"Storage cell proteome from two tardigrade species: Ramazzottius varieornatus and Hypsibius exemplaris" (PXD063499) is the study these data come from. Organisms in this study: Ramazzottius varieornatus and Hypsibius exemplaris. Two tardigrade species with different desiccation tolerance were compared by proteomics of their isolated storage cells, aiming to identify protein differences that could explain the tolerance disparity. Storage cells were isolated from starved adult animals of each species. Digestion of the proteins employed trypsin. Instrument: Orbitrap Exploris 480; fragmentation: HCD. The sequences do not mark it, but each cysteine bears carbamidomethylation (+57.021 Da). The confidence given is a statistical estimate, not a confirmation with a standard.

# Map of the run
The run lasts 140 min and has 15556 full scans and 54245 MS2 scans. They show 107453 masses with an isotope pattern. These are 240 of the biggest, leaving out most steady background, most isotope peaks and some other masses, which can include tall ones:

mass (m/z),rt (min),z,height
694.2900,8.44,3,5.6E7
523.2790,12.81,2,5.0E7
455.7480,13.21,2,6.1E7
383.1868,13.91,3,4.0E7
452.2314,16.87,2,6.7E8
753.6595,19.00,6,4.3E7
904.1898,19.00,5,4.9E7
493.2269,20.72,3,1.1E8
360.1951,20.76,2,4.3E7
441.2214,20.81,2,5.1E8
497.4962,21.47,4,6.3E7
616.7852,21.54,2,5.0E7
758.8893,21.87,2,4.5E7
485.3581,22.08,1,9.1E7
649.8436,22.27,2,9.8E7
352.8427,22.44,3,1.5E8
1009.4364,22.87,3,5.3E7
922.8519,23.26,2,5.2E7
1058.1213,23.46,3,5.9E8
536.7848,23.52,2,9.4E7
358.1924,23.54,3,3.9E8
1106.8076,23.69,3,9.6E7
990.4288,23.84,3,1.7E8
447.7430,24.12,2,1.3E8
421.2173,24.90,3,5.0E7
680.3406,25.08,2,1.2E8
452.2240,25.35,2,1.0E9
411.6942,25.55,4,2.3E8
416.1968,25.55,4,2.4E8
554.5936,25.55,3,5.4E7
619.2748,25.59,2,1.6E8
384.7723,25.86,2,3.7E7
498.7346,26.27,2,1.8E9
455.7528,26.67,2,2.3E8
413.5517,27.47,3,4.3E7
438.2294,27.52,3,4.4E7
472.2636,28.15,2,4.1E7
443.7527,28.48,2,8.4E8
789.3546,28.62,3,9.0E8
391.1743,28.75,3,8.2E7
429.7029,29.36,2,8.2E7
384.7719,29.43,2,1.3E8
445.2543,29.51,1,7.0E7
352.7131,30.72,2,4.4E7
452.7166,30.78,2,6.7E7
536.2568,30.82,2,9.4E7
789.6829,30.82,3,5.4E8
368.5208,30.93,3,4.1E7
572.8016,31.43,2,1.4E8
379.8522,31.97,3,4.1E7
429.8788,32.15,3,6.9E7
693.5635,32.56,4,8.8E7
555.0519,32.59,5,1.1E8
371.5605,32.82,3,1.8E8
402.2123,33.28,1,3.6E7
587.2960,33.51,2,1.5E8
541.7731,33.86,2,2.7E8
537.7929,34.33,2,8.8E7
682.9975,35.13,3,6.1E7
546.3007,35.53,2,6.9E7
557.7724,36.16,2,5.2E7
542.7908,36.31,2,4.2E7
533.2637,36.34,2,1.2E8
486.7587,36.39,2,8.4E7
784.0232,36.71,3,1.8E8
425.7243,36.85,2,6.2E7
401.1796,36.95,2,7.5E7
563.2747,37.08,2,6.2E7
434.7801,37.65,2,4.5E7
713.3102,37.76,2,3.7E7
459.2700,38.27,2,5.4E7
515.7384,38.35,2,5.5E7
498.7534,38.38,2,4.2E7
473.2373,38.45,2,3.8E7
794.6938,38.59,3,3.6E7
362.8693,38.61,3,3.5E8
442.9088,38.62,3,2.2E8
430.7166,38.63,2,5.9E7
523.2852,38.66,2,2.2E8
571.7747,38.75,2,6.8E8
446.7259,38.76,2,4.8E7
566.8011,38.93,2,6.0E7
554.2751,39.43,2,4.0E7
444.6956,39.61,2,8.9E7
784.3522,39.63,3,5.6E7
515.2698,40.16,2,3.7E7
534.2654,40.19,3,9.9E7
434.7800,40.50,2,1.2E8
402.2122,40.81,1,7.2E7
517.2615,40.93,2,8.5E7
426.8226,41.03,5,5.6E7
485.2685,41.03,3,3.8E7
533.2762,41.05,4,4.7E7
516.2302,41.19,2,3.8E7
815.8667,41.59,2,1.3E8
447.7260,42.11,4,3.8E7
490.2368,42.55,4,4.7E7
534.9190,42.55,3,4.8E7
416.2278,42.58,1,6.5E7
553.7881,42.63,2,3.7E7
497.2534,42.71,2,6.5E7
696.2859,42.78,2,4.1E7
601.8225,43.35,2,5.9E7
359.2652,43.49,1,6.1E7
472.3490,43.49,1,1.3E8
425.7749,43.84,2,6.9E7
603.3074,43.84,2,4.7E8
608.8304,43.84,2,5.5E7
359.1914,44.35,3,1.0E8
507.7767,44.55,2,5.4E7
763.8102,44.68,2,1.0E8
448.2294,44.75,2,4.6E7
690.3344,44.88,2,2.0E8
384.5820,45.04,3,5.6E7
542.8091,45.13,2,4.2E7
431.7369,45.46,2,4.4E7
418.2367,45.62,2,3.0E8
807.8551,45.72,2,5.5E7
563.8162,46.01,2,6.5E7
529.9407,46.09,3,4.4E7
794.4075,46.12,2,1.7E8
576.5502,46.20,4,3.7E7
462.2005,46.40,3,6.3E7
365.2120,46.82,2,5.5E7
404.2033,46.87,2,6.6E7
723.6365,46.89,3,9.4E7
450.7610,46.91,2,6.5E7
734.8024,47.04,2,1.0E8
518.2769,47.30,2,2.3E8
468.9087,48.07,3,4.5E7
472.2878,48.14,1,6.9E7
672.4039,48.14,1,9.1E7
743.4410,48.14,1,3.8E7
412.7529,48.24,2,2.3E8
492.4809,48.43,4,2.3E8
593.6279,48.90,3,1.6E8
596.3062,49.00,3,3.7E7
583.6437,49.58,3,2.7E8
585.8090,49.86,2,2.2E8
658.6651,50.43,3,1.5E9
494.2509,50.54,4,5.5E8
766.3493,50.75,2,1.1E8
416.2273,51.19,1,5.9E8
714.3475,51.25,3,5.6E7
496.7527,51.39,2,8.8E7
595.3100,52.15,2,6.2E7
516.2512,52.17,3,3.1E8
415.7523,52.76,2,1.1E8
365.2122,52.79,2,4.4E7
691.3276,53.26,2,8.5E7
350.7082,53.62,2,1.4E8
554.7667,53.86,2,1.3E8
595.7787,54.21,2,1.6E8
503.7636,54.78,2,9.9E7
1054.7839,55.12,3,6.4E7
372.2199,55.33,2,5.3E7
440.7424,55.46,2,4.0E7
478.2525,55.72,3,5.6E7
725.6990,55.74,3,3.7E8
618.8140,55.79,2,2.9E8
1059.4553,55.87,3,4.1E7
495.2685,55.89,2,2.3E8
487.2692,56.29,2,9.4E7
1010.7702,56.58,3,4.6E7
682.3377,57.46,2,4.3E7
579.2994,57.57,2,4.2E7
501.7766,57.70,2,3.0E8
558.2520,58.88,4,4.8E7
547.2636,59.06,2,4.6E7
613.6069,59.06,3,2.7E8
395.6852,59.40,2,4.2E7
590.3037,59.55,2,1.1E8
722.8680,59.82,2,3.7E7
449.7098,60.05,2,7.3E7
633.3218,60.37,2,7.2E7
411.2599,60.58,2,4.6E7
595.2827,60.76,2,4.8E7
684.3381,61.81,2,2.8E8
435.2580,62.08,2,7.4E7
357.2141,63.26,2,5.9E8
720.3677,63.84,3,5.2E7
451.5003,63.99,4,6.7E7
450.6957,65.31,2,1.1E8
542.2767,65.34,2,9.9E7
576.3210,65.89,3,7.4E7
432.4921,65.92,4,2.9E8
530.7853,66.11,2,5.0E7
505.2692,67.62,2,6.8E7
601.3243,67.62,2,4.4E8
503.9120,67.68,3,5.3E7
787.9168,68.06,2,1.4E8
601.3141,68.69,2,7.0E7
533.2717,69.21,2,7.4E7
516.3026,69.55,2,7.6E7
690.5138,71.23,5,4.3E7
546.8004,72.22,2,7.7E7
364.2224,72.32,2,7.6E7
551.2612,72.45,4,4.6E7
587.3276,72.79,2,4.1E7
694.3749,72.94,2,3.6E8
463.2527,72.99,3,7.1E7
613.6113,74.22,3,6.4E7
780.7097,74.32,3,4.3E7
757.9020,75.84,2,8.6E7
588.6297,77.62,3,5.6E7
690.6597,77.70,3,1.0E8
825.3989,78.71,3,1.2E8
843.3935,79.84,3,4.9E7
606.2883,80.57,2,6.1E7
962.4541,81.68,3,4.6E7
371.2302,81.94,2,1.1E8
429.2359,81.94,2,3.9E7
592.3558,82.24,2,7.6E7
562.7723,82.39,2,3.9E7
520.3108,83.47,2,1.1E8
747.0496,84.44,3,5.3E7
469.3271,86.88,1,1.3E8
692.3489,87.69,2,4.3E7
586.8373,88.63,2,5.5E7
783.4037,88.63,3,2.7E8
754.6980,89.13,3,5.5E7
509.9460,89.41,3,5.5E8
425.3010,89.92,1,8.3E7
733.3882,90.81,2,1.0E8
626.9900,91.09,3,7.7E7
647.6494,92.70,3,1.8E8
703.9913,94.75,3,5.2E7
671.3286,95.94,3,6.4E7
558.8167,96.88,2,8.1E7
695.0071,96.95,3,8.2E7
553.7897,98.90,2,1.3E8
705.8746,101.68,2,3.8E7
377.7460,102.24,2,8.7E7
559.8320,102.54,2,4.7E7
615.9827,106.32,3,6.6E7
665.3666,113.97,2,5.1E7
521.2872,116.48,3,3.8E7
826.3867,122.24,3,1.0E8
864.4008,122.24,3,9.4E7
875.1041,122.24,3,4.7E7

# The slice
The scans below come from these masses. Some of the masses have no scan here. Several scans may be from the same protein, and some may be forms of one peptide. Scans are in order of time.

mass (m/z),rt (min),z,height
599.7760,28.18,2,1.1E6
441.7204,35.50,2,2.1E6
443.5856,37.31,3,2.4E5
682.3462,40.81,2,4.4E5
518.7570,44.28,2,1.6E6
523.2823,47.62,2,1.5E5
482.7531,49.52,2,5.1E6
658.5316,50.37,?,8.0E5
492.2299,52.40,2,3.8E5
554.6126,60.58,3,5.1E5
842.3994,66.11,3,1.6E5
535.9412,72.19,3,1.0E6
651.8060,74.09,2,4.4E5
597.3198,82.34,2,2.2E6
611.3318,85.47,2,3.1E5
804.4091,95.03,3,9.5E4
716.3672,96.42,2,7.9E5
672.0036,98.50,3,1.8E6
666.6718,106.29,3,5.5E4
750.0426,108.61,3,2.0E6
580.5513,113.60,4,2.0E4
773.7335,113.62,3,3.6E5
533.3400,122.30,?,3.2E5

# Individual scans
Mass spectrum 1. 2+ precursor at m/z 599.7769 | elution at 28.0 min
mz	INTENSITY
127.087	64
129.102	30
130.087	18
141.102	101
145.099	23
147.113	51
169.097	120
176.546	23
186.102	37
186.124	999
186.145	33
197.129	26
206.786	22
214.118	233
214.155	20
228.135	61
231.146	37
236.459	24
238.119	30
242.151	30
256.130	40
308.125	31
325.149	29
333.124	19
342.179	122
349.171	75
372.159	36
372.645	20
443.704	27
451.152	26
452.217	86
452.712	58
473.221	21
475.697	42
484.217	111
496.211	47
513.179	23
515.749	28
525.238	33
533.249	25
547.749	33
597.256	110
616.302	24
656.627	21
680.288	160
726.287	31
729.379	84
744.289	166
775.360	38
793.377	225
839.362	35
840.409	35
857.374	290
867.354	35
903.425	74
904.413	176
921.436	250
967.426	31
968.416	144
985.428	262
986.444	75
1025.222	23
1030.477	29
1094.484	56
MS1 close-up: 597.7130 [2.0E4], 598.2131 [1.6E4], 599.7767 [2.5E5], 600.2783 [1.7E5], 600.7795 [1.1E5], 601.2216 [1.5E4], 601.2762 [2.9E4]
Sequence: NVQLM(ox)TM(ox)SDK
Estimated probability: 99%
From: Serpin domain-containing protein (RvY_07940-1, A0A1D1V6U2)
What each peak is: a2 (186.124), y7 (857.374), y8 (985.428), y8-CH4SO (921.436), b2 (214.118), y7-CH4SO (793.377), y6 (744.289), y6-CH4SO (680.288), y8-NH3 (968.416), b3 (342.179), y8-H2O^2+ (484.217), y5 (597.256), y3 (349.171), int VQ (228.135), y1 (147.113), y4 (496.211), y7-H2O (839.362), y6-H2O (726.287), y8-H2O (967.426), int QL (242.151), y1-H2O (129.102), b3-NH3 (325.149), int TM(ox)SD (451.152), y6^2+ (372.645), int QL-CO (214.155), y1-NH3 (130.087)

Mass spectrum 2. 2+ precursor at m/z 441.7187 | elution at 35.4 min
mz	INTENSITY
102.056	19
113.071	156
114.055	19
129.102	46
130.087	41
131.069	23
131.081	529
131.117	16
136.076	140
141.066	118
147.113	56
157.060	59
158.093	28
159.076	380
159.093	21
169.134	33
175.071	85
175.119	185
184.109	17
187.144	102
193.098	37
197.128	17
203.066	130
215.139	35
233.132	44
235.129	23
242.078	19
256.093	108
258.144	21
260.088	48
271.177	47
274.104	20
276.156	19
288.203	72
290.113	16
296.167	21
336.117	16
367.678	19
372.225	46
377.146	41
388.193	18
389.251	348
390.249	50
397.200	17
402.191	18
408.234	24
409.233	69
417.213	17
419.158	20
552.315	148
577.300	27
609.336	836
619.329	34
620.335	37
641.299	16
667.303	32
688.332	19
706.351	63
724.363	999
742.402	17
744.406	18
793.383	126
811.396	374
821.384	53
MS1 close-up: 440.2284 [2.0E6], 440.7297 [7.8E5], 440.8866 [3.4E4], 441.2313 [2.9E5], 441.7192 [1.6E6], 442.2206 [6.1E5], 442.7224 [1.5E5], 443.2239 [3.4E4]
Sequence: ASDGYTLR
Estimated probability: 99%
From: Serpin domain-containing protein (RvY_07940-1, A0A1D1V6U2)
What each peak is: y6 (724.363), y5 (609.336), a2 (131.081), b2 (159.076), y7 (811.396), y3 (389.251), y1 (175.119), y4 (552.315), imm(Y) (136.076), int SD (203.066), y7-H2O (793.383), b2-H2O (141.066), b3-H2O (256.093), int TL-CO (187.144), int SD-CO (175.071), y2 (288.203), y6-H2O (706.351), int SDG (260.088), y2-NH3 (271.177), y3-NH3 (372.225), int TL (215.139), y1-NH3 (158.093), y5-H2O^2+ (296.167), b3 (274.104), int SDG-H2O (242.078), y7-H2O^2+ (397.200), int TL-H2O (197.128), int DGY (336.117)

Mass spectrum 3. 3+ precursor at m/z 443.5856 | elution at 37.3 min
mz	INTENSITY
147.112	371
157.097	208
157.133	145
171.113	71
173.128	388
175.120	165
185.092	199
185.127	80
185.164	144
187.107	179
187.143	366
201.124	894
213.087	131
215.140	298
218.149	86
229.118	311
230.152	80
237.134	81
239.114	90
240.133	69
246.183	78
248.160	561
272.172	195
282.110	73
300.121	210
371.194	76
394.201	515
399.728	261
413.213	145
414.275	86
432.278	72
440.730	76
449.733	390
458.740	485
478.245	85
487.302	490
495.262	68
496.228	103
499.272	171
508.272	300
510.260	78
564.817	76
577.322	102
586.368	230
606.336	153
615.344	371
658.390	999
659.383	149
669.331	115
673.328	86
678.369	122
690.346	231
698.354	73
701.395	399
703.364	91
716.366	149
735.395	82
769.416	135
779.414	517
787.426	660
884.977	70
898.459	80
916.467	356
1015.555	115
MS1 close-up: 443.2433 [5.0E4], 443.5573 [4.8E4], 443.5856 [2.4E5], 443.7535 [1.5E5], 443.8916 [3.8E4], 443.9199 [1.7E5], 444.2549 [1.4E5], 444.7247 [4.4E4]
Sequence: VTLVHTTVTETK
Estimated probability: 99%
From: AB hydrolase-1 domain-containing protein (RvY_06732-1, A0A1D1UZZ8)
What each peak is: b2 (201.124), y2 (248.160), y7 (779.414), y8^2+ (458.740), y8-H2O^2+ (449.733), a2 (173.128), y1 (147.112), y11^2+ (615.344), y8 (916.467), y9^2+ (508.272), y9-H2O^2+ (499.272), y11-H2O^2+ (606.336), y6 (678.369), y9 (1015.555), y5 (577.322), y4 (478.245), y8-H2O (898.459), y2-H2O (230.152), y10^2+ (564.817)

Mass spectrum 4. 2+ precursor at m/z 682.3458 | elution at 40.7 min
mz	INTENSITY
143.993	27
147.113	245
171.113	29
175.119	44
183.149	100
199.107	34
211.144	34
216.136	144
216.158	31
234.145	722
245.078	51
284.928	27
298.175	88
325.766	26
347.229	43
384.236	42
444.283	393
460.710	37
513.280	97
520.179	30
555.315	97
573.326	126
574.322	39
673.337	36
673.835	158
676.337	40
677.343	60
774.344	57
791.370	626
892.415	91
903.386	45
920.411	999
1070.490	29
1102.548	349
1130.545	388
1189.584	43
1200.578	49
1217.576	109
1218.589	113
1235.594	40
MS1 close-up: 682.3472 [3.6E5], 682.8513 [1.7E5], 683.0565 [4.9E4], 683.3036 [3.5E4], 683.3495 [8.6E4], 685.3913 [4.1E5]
Sequence: RLNEYDEPLSK
Estimated probability: 99%
From: Uncharacterized protein (RvY_00237-1, A0A1D1ULZ8)
What each peak is: b7 (920.411), y2 (234.145), b6 (791.370), y4 (444.283), b9 (1130.545), a9 (1102.548), y1 (147.113), precursor-NH3^2+ (673.835), y2-H2O (216.136), y5 (573.326), b10 M+1 (1218.589), b10 (1217.576), int PL-CO (183.149), y5-H2O (555.315), b4 (513.280), a7 (892.415), int PLS (298.175), b6-NH3 (774.344), int DE (245.078), b7-NH3 (903.386), y10-H2O (1189.584), y3 (347.229), b3 (384.236), b5 (676.337), b7^2+ (460.710), precursor-H2O^2+ (673.337), int PL (211.144)

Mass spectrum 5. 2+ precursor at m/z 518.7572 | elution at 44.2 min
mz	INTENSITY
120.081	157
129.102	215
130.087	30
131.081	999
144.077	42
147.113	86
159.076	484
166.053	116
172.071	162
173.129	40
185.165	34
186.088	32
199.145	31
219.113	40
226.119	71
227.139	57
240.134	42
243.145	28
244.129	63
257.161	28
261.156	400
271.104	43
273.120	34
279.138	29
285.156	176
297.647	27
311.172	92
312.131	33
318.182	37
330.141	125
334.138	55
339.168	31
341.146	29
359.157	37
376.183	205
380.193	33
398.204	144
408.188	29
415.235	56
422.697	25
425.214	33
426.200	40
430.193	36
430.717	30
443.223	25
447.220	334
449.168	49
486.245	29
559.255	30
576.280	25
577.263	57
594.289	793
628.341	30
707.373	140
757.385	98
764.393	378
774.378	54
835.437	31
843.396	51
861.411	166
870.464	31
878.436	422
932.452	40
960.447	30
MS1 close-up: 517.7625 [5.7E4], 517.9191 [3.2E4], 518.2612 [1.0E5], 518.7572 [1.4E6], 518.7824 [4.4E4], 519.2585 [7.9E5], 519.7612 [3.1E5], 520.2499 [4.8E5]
Sequence: SANGLFADNK
Estimated probability: 99%
From: Serpin domain-containing protein (RvY_07940-1, A0A1D1V6U2)
What each peak is: a2 (131.081), y5 (594.289), b2 (159.076), y8 (878.436), y2 (261.156), y7 (764.393), y4 (447.220), y1-H2O (129.102), y3 (376.183), int NGL (285.156), y8-NH3 (861.411), int NG (172.071), imm(F) (120.081), y6 (707.373), b4 (330.141), y1 (147.113), y2-NH3 (244.129), y5-NH3 (577.263), int FAD (334.138), int NG-CO (144.077), int FA (219.113), y9-NH3 (932.452), b5-NH3 (426.200), int GLF (318.182), y3-NH3 (359.157), y4-NH3 (430.193), b3 (273.120), b4-H2O (312.131), b5-H2O (425.214), int AN (186.088), y1-NH3 (130.087), y8-H2O^2+ (430.717), y2-H2O (243.145), y5^2+ (297.647), b5 (443.223), y5-H2O (576.280)

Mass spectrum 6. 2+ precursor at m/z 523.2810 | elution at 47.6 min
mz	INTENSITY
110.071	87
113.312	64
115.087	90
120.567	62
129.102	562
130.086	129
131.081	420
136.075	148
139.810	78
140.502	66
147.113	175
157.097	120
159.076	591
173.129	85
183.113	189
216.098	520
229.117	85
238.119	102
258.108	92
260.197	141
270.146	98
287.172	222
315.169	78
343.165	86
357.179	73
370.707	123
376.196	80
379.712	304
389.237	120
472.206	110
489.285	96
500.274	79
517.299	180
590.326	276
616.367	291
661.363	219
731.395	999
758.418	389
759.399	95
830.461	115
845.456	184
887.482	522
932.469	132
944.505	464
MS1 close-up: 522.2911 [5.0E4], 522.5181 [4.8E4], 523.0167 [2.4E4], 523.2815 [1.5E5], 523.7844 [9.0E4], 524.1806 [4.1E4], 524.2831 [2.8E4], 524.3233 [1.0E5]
Sequence: TGGVDVQELK
Estimated probability: 99%
From: Uncharacterized protein (RvY_08322-1, A0A1D1VEM6)
What each peak is: y6 (731.395), b2 (159.076), y1-H2O (129.102), y8 (887.482), b3 (216.098), y9 (944.505), a2 (131.081), y5 (616.367), a4 (287.172), y4 (517.299), y1 (147.113), y2 (260.197), y1-NH3 (130.086), y3 (389.237), int GV (157.097), y7 (830.461), int DVQE (472.206), int QE (258.108), y4-NH3 (500.274), b4 (315.169), int VQE (357.179)

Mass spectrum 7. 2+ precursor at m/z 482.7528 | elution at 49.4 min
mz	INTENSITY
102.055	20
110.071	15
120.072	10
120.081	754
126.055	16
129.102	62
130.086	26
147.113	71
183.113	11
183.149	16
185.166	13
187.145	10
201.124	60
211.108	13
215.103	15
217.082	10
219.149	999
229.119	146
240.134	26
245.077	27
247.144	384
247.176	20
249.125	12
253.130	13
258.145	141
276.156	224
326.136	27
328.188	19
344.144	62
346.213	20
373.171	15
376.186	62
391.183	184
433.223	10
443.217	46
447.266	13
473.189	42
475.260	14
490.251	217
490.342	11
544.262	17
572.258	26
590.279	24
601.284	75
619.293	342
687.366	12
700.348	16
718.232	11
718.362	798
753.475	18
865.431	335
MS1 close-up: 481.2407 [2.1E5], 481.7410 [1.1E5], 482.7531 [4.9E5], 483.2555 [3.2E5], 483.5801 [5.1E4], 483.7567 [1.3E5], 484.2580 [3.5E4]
Sequence: VFVEVDEK
Estimated probability: 99%
From: Serpin domain-containing protein (RvY_07940-1, A0A1D1V6U2)
What each peak is: a2 (219.149), y6 (718.362), imm(F) (120.081), b2 (247.144), y5 (619.293), y7 (865.431), y2 (276.156), y4 (490.251), y3 (391.183), int VE (229.119), y2-H2O (258.145), y5-H2O (601.284), y1 (147.113), int EVD (344.144), y1-H2O (129.102), int FVE (376.186), int VE-CO (201.124), int VEVD (443.217), int EVDE (473.189), int DE (245.077), int EVD-H2O (326.136), y1-NH3 (130.086), imm(E) (102.055), b3 (346.213), int VEV (328.188), y6-H2O (700.348), y3-H2O (373.171), int VD (215.103), b4 (475.260), int VE-H2O (211.108), y7^2+ (433.223), int DE-CO (217.082)

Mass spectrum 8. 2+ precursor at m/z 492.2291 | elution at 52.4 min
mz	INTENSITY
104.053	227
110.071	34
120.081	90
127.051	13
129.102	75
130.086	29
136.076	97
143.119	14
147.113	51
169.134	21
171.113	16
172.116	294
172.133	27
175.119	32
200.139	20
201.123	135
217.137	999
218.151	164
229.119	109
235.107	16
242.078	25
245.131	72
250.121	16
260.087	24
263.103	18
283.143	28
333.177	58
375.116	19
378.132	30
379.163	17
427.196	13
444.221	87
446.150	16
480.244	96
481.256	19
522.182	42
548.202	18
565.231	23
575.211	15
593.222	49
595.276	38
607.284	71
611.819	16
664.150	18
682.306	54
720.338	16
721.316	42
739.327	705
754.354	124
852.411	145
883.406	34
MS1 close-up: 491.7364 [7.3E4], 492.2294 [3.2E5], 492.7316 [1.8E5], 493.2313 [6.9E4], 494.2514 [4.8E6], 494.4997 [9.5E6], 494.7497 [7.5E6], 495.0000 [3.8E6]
Sequence: MIGSDFDAK
Estimated probability: 99%
From: Serpin domain-containing protein (RvY_07940-1, A0A1D1V6U2)
What each peak is: a2 (217.137), y7 (739.327), imm(M) (104.053), y2 (218.151), y8 (852.411), y2-NH3 (201.123), y4 (480.244), imm(F) (120.081), y1-H2O (129.102), b2 (245.131), y3 (333.177), y6 (682.306), y1 (147.113), y7-H2O (721.316), y5 (595.276), int DFD (378.132), y1-NH3 (130.086), int GSD-H2O (242.078), int GSD (260.087), y2-H2O (200.139), int DF (263.103), int IG (171.113), int DF-CO (235.107), int IG-CO (143.119)

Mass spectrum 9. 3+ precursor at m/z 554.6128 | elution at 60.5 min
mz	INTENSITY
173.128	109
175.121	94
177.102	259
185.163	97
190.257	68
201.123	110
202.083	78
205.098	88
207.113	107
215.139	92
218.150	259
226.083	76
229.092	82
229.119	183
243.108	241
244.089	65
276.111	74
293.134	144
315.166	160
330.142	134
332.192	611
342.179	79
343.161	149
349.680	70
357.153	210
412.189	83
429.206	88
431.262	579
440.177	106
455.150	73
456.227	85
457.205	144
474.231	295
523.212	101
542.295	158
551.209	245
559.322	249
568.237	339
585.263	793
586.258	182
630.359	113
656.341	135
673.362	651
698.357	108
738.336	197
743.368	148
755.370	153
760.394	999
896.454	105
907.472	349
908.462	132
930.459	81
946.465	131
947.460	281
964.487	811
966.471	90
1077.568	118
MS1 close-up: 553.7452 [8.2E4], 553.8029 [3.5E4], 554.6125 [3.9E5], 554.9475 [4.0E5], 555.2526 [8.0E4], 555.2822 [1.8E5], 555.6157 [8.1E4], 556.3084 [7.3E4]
Sequence: LDNNQLGFSNQVNAK
Estimated probability: 99%
From: Uncharacterized protein (RvY_00237-1, A0A1D1ULZ8)
What each peak is: y7 (760.394), y9 (964.487), b5 (585.263), y6 (673.362), y3 (332.192), y4 (431.262), y8 (907.472), b5-NH3 (568.237), y9-NH3^2+ (474.231), y9-NH3 (947.460), y2 (218.150), int GF-CO (177.102), y5 (559.322), int NQ (243.108), int NNQ (357.153), b7-NH3 (738.336), b2 (229.119), a3 (315.166), y5-NH3 (542.295), b7 (755.370), b3 (343.161), y7-NH3 (743.368), b4 (457.205), y6-NH3 (656.341), int SNQ (330.142), y10 (1077.568), a2 (201.123), b4-NH3 (440.177), int GF (205.098), int NN (229.092), int NQV (342.179), int SN (202.083)

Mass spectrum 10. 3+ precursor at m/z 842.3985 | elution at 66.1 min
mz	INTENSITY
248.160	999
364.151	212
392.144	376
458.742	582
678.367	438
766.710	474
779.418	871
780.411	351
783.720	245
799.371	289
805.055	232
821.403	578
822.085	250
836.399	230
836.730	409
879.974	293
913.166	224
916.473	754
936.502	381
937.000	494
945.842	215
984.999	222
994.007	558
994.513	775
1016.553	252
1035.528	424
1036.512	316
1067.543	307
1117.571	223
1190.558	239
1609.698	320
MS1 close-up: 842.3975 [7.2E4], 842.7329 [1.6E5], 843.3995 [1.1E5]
Relative to scan 3, the neutral mass is about 1196.44 Da heavier. Recurring here: that scan's y2, y6, y7, y8 and y8^2+.
Sequence: (ac)-ADYM(ox)DNGTDRVTLVHTTVTETK
Estimated probability: 90%
From: AB hydrolase-1 domain-containing protein (RvY_06732-1, A0A1D1UZZ8)
What each peak is: y2 (248.160), y7 (779.418), y18^2+ M+1 (994.513), y8 (916.473), y8^2+ (458.742), y18^2+ (994.007), y17^2+ M+1 (937.000), y6 (678.367), y19-CH4SO^2+ (1035.528), precursor-NH3^3+ (836.730), y17^2+ (936.502), b3 (392.144), b14 (1609.698), y19^2+ (1067.543), precursor-H2O^3+ (836.399), y18-H2O^2+ (984.999), a3 (364.151)

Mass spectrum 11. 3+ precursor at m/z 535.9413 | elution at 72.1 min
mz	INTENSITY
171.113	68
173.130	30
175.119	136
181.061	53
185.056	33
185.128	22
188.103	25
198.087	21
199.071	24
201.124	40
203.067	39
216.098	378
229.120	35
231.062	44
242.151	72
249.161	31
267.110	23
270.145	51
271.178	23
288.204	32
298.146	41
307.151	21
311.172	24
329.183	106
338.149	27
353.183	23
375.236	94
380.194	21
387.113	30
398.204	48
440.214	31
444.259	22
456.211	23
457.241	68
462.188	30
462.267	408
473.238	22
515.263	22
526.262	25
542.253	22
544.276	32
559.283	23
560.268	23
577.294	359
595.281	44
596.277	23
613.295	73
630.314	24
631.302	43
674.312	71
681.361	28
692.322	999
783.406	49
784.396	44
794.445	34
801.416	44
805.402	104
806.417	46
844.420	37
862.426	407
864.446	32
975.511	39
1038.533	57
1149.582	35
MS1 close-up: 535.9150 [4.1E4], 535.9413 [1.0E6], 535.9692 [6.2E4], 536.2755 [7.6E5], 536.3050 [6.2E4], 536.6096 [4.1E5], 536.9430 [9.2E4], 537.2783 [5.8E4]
Sequence: SQLQSSLGIDDSSIR
Estimated probability: 99%
From: Serpin domain-containing protein (RvY_07940-1, A0A1D1V6U2)
What each peak is: y6 (692.322), y4 (462.267), y8 (862.426), b2 (216.098), y5 (577.294), y1 (175.119), b3 (329.183), y7 (805.402), y3 (375.236), b6-H2O (613.295), int QL (242.151), y6-H2O (674.312), b4 (457.241), int LG (171.113), b8-H2O (783.406), b8 (801.416), int DD (231.062), b6 (631.302), int SL (201.124), int DS (203.067), y9 (975.511), y8-H2O (844.420), int ID (229.120), y11 (1149.582), int DS-H2O (185.056), b5 (544.276), y2 (288.204), b4-NH3 (440.214), int SL-CO (173.130), y6-NH3^2+ (338.149), a2 (188.103), b5-H2O (526.262), b2-NH3 (199.071), b3-H2O (311.172), y12-H2O^2+ (630.314), y2-NH3 (271.178), y5-NH3 (560.268), y5-H2O (559.283), y4-H2O (444.259), b2-H2O (198.087)

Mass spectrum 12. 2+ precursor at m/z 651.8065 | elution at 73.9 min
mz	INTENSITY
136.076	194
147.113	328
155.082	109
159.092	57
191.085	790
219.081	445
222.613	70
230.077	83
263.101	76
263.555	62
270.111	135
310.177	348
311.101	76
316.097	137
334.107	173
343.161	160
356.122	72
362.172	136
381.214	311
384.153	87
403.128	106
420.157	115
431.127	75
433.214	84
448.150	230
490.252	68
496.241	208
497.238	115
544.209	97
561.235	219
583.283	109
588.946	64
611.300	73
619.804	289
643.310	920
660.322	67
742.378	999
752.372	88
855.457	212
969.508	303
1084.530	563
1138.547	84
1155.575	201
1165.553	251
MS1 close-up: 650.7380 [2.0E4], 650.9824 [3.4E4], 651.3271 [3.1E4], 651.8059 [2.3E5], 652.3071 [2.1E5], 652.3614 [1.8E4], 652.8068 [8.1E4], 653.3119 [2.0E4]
Sequence: M(ox)ADNIVFDAYK
Estimated probability: 99%
From: Uncharacterized protein (RvY_00237-1, A0A1D1ULZ8)
What each peak is: y6 (742.378), y5 (643.310), a2 (191.085), y9 (1084.530), b2 (219.081), y2 (310.177), y1 (147.113), y3 (381.214), y8 (969.508), precursor-CH4SO^2+ (619.804), b4 (448.150), b5 (561.235), y7 (855.457), y4 (496.241), y10 (1155.575), imm(Y) (136.076), b3 (334.107), int DNI (343.161), b3-H2O (316.097), int VFD (362.172), b3-CH4SO (270.111), a4 (420.157), b5-CH4SO (497.238), b2-CH4SO (155.082), b5-NH3 (544.209), b4-CH4SO (384.153), y10-NH3 (1138.547), int DN (230.077), int FD (263.101), b4-NH3 (431.127)

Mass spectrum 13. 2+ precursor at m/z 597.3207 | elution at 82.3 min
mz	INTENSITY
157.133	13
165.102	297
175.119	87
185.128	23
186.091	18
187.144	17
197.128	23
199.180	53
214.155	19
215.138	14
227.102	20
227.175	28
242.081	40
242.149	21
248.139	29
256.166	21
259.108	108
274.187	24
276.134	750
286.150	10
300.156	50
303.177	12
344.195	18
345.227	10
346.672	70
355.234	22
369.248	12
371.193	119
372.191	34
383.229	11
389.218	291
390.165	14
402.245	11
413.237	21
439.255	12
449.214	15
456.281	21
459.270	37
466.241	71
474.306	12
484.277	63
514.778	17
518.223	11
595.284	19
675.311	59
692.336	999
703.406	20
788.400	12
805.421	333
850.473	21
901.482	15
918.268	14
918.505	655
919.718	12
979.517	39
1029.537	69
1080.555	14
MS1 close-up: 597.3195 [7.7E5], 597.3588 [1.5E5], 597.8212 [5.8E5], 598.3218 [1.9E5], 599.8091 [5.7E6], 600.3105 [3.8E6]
Sequence: FQLLPEYQR
Estimated probability: 99%
From: Serpin domain-containing protein (RvY_07940-1, A0A1D1V6U2)
What each peak is: y5 (692.336), b2 (276.134), y7 (918.505), y6 (805.421), b3 (389.218), b2-NH3 (259.108), y1 (175.119), y3 (466.241), y5^2+ (346.672), y8-NH3 (1029.537), y5-NH3 (675.311), int LL-CO (199.180), b3-NH3 (372.191), a2 (248.139), int LL (227.175), int QLL (355.234), int QL (242.149), int PE (227.102), y4 (595.284), int QL-CO (214.155), y8-H2O^2+ (514.778), y3-NH3 (449.214), y7-NH3 (901.482), int PEY (390.165), y2 (303.177), y6-NH3 (788.400), int PEYQ (518.223), y2-NH3 (286.150)

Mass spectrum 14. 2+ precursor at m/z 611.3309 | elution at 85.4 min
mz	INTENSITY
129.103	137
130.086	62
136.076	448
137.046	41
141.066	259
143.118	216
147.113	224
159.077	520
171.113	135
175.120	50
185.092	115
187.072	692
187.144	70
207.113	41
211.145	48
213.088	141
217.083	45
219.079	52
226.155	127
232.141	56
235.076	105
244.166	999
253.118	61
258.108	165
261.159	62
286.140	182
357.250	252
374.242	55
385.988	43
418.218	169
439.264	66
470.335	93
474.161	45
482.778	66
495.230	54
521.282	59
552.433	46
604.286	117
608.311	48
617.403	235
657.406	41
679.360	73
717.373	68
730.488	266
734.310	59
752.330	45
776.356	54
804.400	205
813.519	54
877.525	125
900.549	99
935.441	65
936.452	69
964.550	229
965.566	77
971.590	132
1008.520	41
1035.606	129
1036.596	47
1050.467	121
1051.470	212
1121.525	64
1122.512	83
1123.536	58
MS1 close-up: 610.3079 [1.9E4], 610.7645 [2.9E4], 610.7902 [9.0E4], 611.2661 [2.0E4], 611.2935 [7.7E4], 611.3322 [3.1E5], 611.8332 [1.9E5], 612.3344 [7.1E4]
Sequence: GEASM(ox)IFLLPK
Estimated probability: 99%
From: Serpin domain-containing protein (RvY_07940-1, A0A1D1V6U2)
What each peak is: y2 (244.166), b2 (187.072), a2 (159.077), y6 (730.488), y3 (357.250), y5 (617.403), y8 (964.550), y1 (147.113), b3 (258.108), y1-H2O (129.103), y9-CH4SO (971.590), y2-H2O (226.155), y7 (877.525), int SM(ox) (235.076), y4 (470.335), y8^2+ (482.778), y7^2+ (439.264), y1-NH3 (130.086), int IF (261.159), b7-H2O (734.310), int M(ox)IFL (521.282), int IFL (374.242), y7-CH4SO (813.519), int SM(ox)IF (495.230), int LP (211.145), b5-H2O (474.161), b7 (752.330)

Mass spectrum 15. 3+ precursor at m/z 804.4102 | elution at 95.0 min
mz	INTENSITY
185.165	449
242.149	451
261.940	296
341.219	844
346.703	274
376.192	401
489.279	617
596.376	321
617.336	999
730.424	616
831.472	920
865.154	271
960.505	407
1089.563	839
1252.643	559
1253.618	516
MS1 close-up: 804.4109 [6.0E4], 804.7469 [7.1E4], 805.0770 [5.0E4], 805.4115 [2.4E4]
Sequence: VLQIAASESPYYEETIQLNSR
Estimated probability: 90%
From: AB hydrolase-1 domain-containing protein (RvY_06732-1, A0A1D1UZZ8)
What each peak is: y5 (617.336), y7 (831.472), b3 (341.219), y9 (1089.563), y4 (489.279), y6 (730.424), int LQ (242.149), a2 (185.165), y8 (960.505), y3 (376.192), b6 (596.376)

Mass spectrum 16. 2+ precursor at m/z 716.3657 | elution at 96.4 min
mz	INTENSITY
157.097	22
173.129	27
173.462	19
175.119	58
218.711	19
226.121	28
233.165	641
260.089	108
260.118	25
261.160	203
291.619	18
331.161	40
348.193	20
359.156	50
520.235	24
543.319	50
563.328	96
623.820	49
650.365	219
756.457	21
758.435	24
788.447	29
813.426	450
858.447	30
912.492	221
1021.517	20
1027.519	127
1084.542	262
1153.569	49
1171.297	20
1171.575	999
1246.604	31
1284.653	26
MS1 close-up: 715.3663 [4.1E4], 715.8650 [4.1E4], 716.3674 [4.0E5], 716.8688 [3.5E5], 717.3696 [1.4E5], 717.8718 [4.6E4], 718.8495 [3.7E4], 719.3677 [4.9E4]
Sequence: FLSGDVYSGAFLR
Estimated probability: 99%
From: Uncharacterized protein (RvY_00237-1, A0A1D1ULZ8)
What each peak is: y11 (1171.575), a2 (233.165), y7 (813.426), y10 (1084.542), y8 (912.492), y6 (650.365), b2 (261.160), y9 (1027.519), int SGD (260.089), y5 (563.328), y1 (175.119), int SGDV (359.156), y11-H2O (1153.569), y12 (1284.653), b5 (520.235), b3 (348.193)

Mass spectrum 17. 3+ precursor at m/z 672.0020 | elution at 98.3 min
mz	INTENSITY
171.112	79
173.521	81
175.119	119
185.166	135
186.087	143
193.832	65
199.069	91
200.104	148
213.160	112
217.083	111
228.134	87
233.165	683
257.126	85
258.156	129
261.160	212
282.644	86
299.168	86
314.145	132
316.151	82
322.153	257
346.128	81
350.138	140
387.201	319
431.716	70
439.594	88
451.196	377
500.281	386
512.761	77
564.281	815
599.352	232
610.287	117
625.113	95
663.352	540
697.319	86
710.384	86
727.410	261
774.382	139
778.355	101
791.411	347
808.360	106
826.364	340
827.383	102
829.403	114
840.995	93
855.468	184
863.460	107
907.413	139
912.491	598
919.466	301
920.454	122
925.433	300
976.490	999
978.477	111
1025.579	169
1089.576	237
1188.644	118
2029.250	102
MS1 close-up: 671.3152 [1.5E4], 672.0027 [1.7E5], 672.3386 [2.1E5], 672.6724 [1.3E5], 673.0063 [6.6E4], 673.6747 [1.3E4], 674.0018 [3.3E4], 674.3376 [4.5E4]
Sequence: FLYGESEVIGGAQVLEM(ox)R
Estimated probability: 99%
From: Serpin domain-containing protein (RvY_07940-1, A0A1D1V6U2)
What each peak is: y9 (976.490), y4 (564.281), a2 (233.165), y9-CH4SO (912.491), y5 (663.352), y4-CH4SO (500.281), y3 (451.196), y6 (791.411), b7 (826.364), y6-H2O^2+ (387.201), y8 (919.466), b8 (925.433), y6-CH4SO (727.410), y2 (322.153), y10 (1089.576), y5-CH4SO (599.352), b2 (261.160), y8-CH4SO (855.468), y10-CH4SO (1025.579), int AQ (200.104), int GGA (186.087), b8-H2O (907.413), y6-NH3 (774.382), int VI-CO (185.166), int GGAQ (314.145), y2-CH4SO (258.156), y1 (175.119), y11 (1188.644), b5 (610.287), int VI (213.160), int ES (217.083), b7-H2O (808.360), int QV (228.134), y4^2+ (282.644), b6 (697.319), int GAQ (257.126), int SEV (316.151), int ESE (346.128), int IG (171.112)

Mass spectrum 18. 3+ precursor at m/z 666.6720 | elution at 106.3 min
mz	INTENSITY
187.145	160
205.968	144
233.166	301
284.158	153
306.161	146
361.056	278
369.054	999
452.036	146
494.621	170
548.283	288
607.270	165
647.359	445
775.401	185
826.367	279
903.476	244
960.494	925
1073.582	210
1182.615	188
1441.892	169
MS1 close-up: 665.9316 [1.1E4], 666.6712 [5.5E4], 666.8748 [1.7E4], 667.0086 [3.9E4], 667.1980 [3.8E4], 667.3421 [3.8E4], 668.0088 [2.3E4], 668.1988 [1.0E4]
Against scan 17, this peptide measures about 15.99 Da lighter. Shared peaks include that scan's b7. Shifted by that mass: that scan's y2 to 306.161, y4 to 548.283, y5 to 647.359, y8 to 903.476, y9 to 960.494.
Sequence: FLYGESEVIGGAQVLEMR
Estimated probability: 90%
From: Serpin domain-containing protein (RvY_07940-1, A0A1D1V6U2)
What each peak is: y9 (960.494), y5 (647.359), a2 (233.166), y4 (548.283), b7 (826.367), y8 (903.476), y10 (1073.582), y2 (306.161)

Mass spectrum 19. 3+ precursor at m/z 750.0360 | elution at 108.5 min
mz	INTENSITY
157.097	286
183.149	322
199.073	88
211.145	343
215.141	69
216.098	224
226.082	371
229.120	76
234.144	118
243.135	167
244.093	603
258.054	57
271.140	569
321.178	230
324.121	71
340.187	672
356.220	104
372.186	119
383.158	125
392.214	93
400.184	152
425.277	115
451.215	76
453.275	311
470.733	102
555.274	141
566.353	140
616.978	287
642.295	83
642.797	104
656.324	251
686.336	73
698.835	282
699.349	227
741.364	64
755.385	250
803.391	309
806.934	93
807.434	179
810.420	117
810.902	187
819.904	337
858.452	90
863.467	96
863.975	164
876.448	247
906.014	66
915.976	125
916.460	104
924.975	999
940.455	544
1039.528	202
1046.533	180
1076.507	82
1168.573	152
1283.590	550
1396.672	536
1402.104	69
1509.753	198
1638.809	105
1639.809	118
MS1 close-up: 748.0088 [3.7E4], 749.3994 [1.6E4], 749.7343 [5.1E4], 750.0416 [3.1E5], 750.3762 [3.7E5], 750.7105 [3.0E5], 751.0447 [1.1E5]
Sequence: GVNEPLEILDEVHFTYASSK
Estimated probability: 90%
From: Uncharacterized protein (RvY_00237-1, A0A1D1ULZ8)
What each peak is: y16^2+ (924.975), int EPL (340.187), int NE (244.093), b3 (271.140), y11 (1283.590), y8 (940.455), y12 (1396.672), int NE-H2O (226.082), int PL (211.145), y14^2+ (819.904), int PL-CO (183.149), y7 (803.391), b2 (157.097), y12^2+ (698.835), y6 (656.324), y13^2+ (755.385), y15^2+ (876.448), y3 (321.178), int NE-CO (216.098), y9 (1039.528), y13 (1509.753), y14-H2O^2+ (810.902), y18^2+ (1046.533), int LE (243.135), b4 (400.184), y10 (1168.573), y5 (555.274), int PLEIL (566.353), b4-NH3 (383.158), y16-H2O^2+ (915.976), a4 (372.186), y2 (234.144), y14 M+1 (1639.809), y14 (1638.809), y16-NH3^2+ (916.460), y11^2+ M+1 (642.797), int LEI (356.220), y8^2+ (470.733), y4 (392.214), y11^2+ (642.295), int LD (229.120), int LE-CO (215.141)

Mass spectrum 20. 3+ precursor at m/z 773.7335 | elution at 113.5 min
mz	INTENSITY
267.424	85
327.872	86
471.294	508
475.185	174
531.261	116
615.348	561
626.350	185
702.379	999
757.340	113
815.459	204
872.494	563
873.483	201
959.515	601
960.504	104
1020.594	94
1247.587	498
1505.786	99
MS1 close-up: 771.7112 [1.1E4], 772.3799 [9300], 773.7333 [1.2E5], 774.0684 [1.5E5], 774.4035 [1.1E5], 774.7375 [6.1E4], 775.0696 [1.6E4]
Sequence: LGIQDVFSNSADLSGISGSPNLK
Estimated probability: 90%
From: Serpin domain-containing protein (RvY_07940-1, A0A1D1V6U2)
What each peak is: y7 (702.379), y10 (959.515), y9 (872.494), y6 (615.348), y4 (471.294), b12 (1247.587), y8 (815.459), b6 (626.350)

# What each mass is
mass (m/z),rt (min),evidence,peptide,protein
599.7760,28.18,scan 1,NVQLM(ox)TM(ox)SDK,Serpin domain-containing protein (A0A1D1V6U2)
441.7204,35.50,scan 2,ASDGYTLR,Serpin domain-containing protein (A0A1D1V6U2)
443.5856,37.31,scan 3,VTLVHTTVTETK,AB hydrolase-1 domain-containing protein (A0A1D1UZZ8)
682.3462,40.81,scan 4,RLNEYDEPLSK,Uncharacterized protein (A0A1D1ULZ8)
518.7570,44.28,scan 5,SANGLFADNK,Serpin domain-containing protein (A0A1D1V6U2)
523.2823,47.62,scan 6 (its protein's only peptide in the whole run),TGGVDVQELK,Uncharacterized protein (A0A1D1VEM6) (rests on one peptide)
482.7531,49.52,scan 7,VFVEVDEK,Serpin domain-containing protein (A0A1D1V6U2)
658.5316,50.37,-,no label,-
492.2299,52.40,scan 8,MIGSDFDAK,Serpin domain-containing protein (A0A1D1V6U2)
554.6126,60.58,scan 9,LDNNQLGFSNQVNAK,Uncharacterized protein (A0A1D1ULZ8)
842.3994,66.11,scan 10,(ac)-ADYM(ox)DNGTDRVTLVHTTVTETK,AB hydrolase-1 domain-containing protein (A0A1D1UZZ8)
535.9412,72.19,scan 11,SQLQSSLGIDDSSIR,Serpin domain-containing protein (A0A1D1V6U2)
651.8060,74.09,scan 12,M(ox)ADNIVFDAYK,Uncharacterized protein (A0A1D1ULZ8)
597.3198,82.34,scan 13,FQLLPEYQR,Serpin domain-containing protein (A0A1D1V6U2)
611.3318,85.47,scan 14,GEASM(ox)IFLLPK,Serpin domain-containing protein (A0A1D1V6U2)
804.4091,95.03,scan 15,VLQIAASESPYYEETIQLNSR,AB hydrolase-1 domain-containing protein (A0A1D1UZZ8)
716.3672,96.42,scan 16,FLSGDVYSGAFLR,Uncharacterized protein (A0A1D1ULZ8)
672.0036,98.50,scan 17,FLYGESEVIGGAQVLEM(ox)R,Serpin domain-containing protein (A0A1D1V6U2)
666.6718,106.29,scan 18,FLYGESEVIGGAQVLEMR,Serpin domain-containing protein (A0A1D1V6U2)
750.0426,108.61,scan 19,GVNEPLEILDEVHFTYASSK,Uncharacterized protein (A0A1D1ULZ8)
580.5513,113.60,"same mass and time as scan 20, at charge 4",LGIQDVFSNSADLSGISGSPNLK,Serpin domain-containing protein (A0A1D1V6U2)
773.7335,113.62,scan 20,LGIQDVFSNSADLSGISGSPNLK,Serpin domain-containing protein (A0A1D1V6U2)
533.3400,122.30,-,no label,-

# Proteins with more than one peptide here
- Scans 1, 2, 5, 7, 8, 11, 13, 14, 17, 18 and 20: 10 peptides of Serpin domain-containing protein (RvY_07940-1, A0A1D1V6U2). These scans cover residues 85-99, 111-146, 225-252, 256-266, 317-339 and 347-354 of its 412 residues.
- Scans 3, 10 and 15: 3 peptides of AB hydrolase-1 domain-containing protein (RvY_06732-1, A0A1D1UZZ8). These scans cover residues 2-23 and 286-306 of its 361 residues.
- Scans 4, 9, 12, 16 and 19: 5 peptides of Uncharacterized protein (RvY_00237-1, A0A1D1ULZ8). These scans cover residues 218-254, 464-483 and 489-501 of its 601 residues.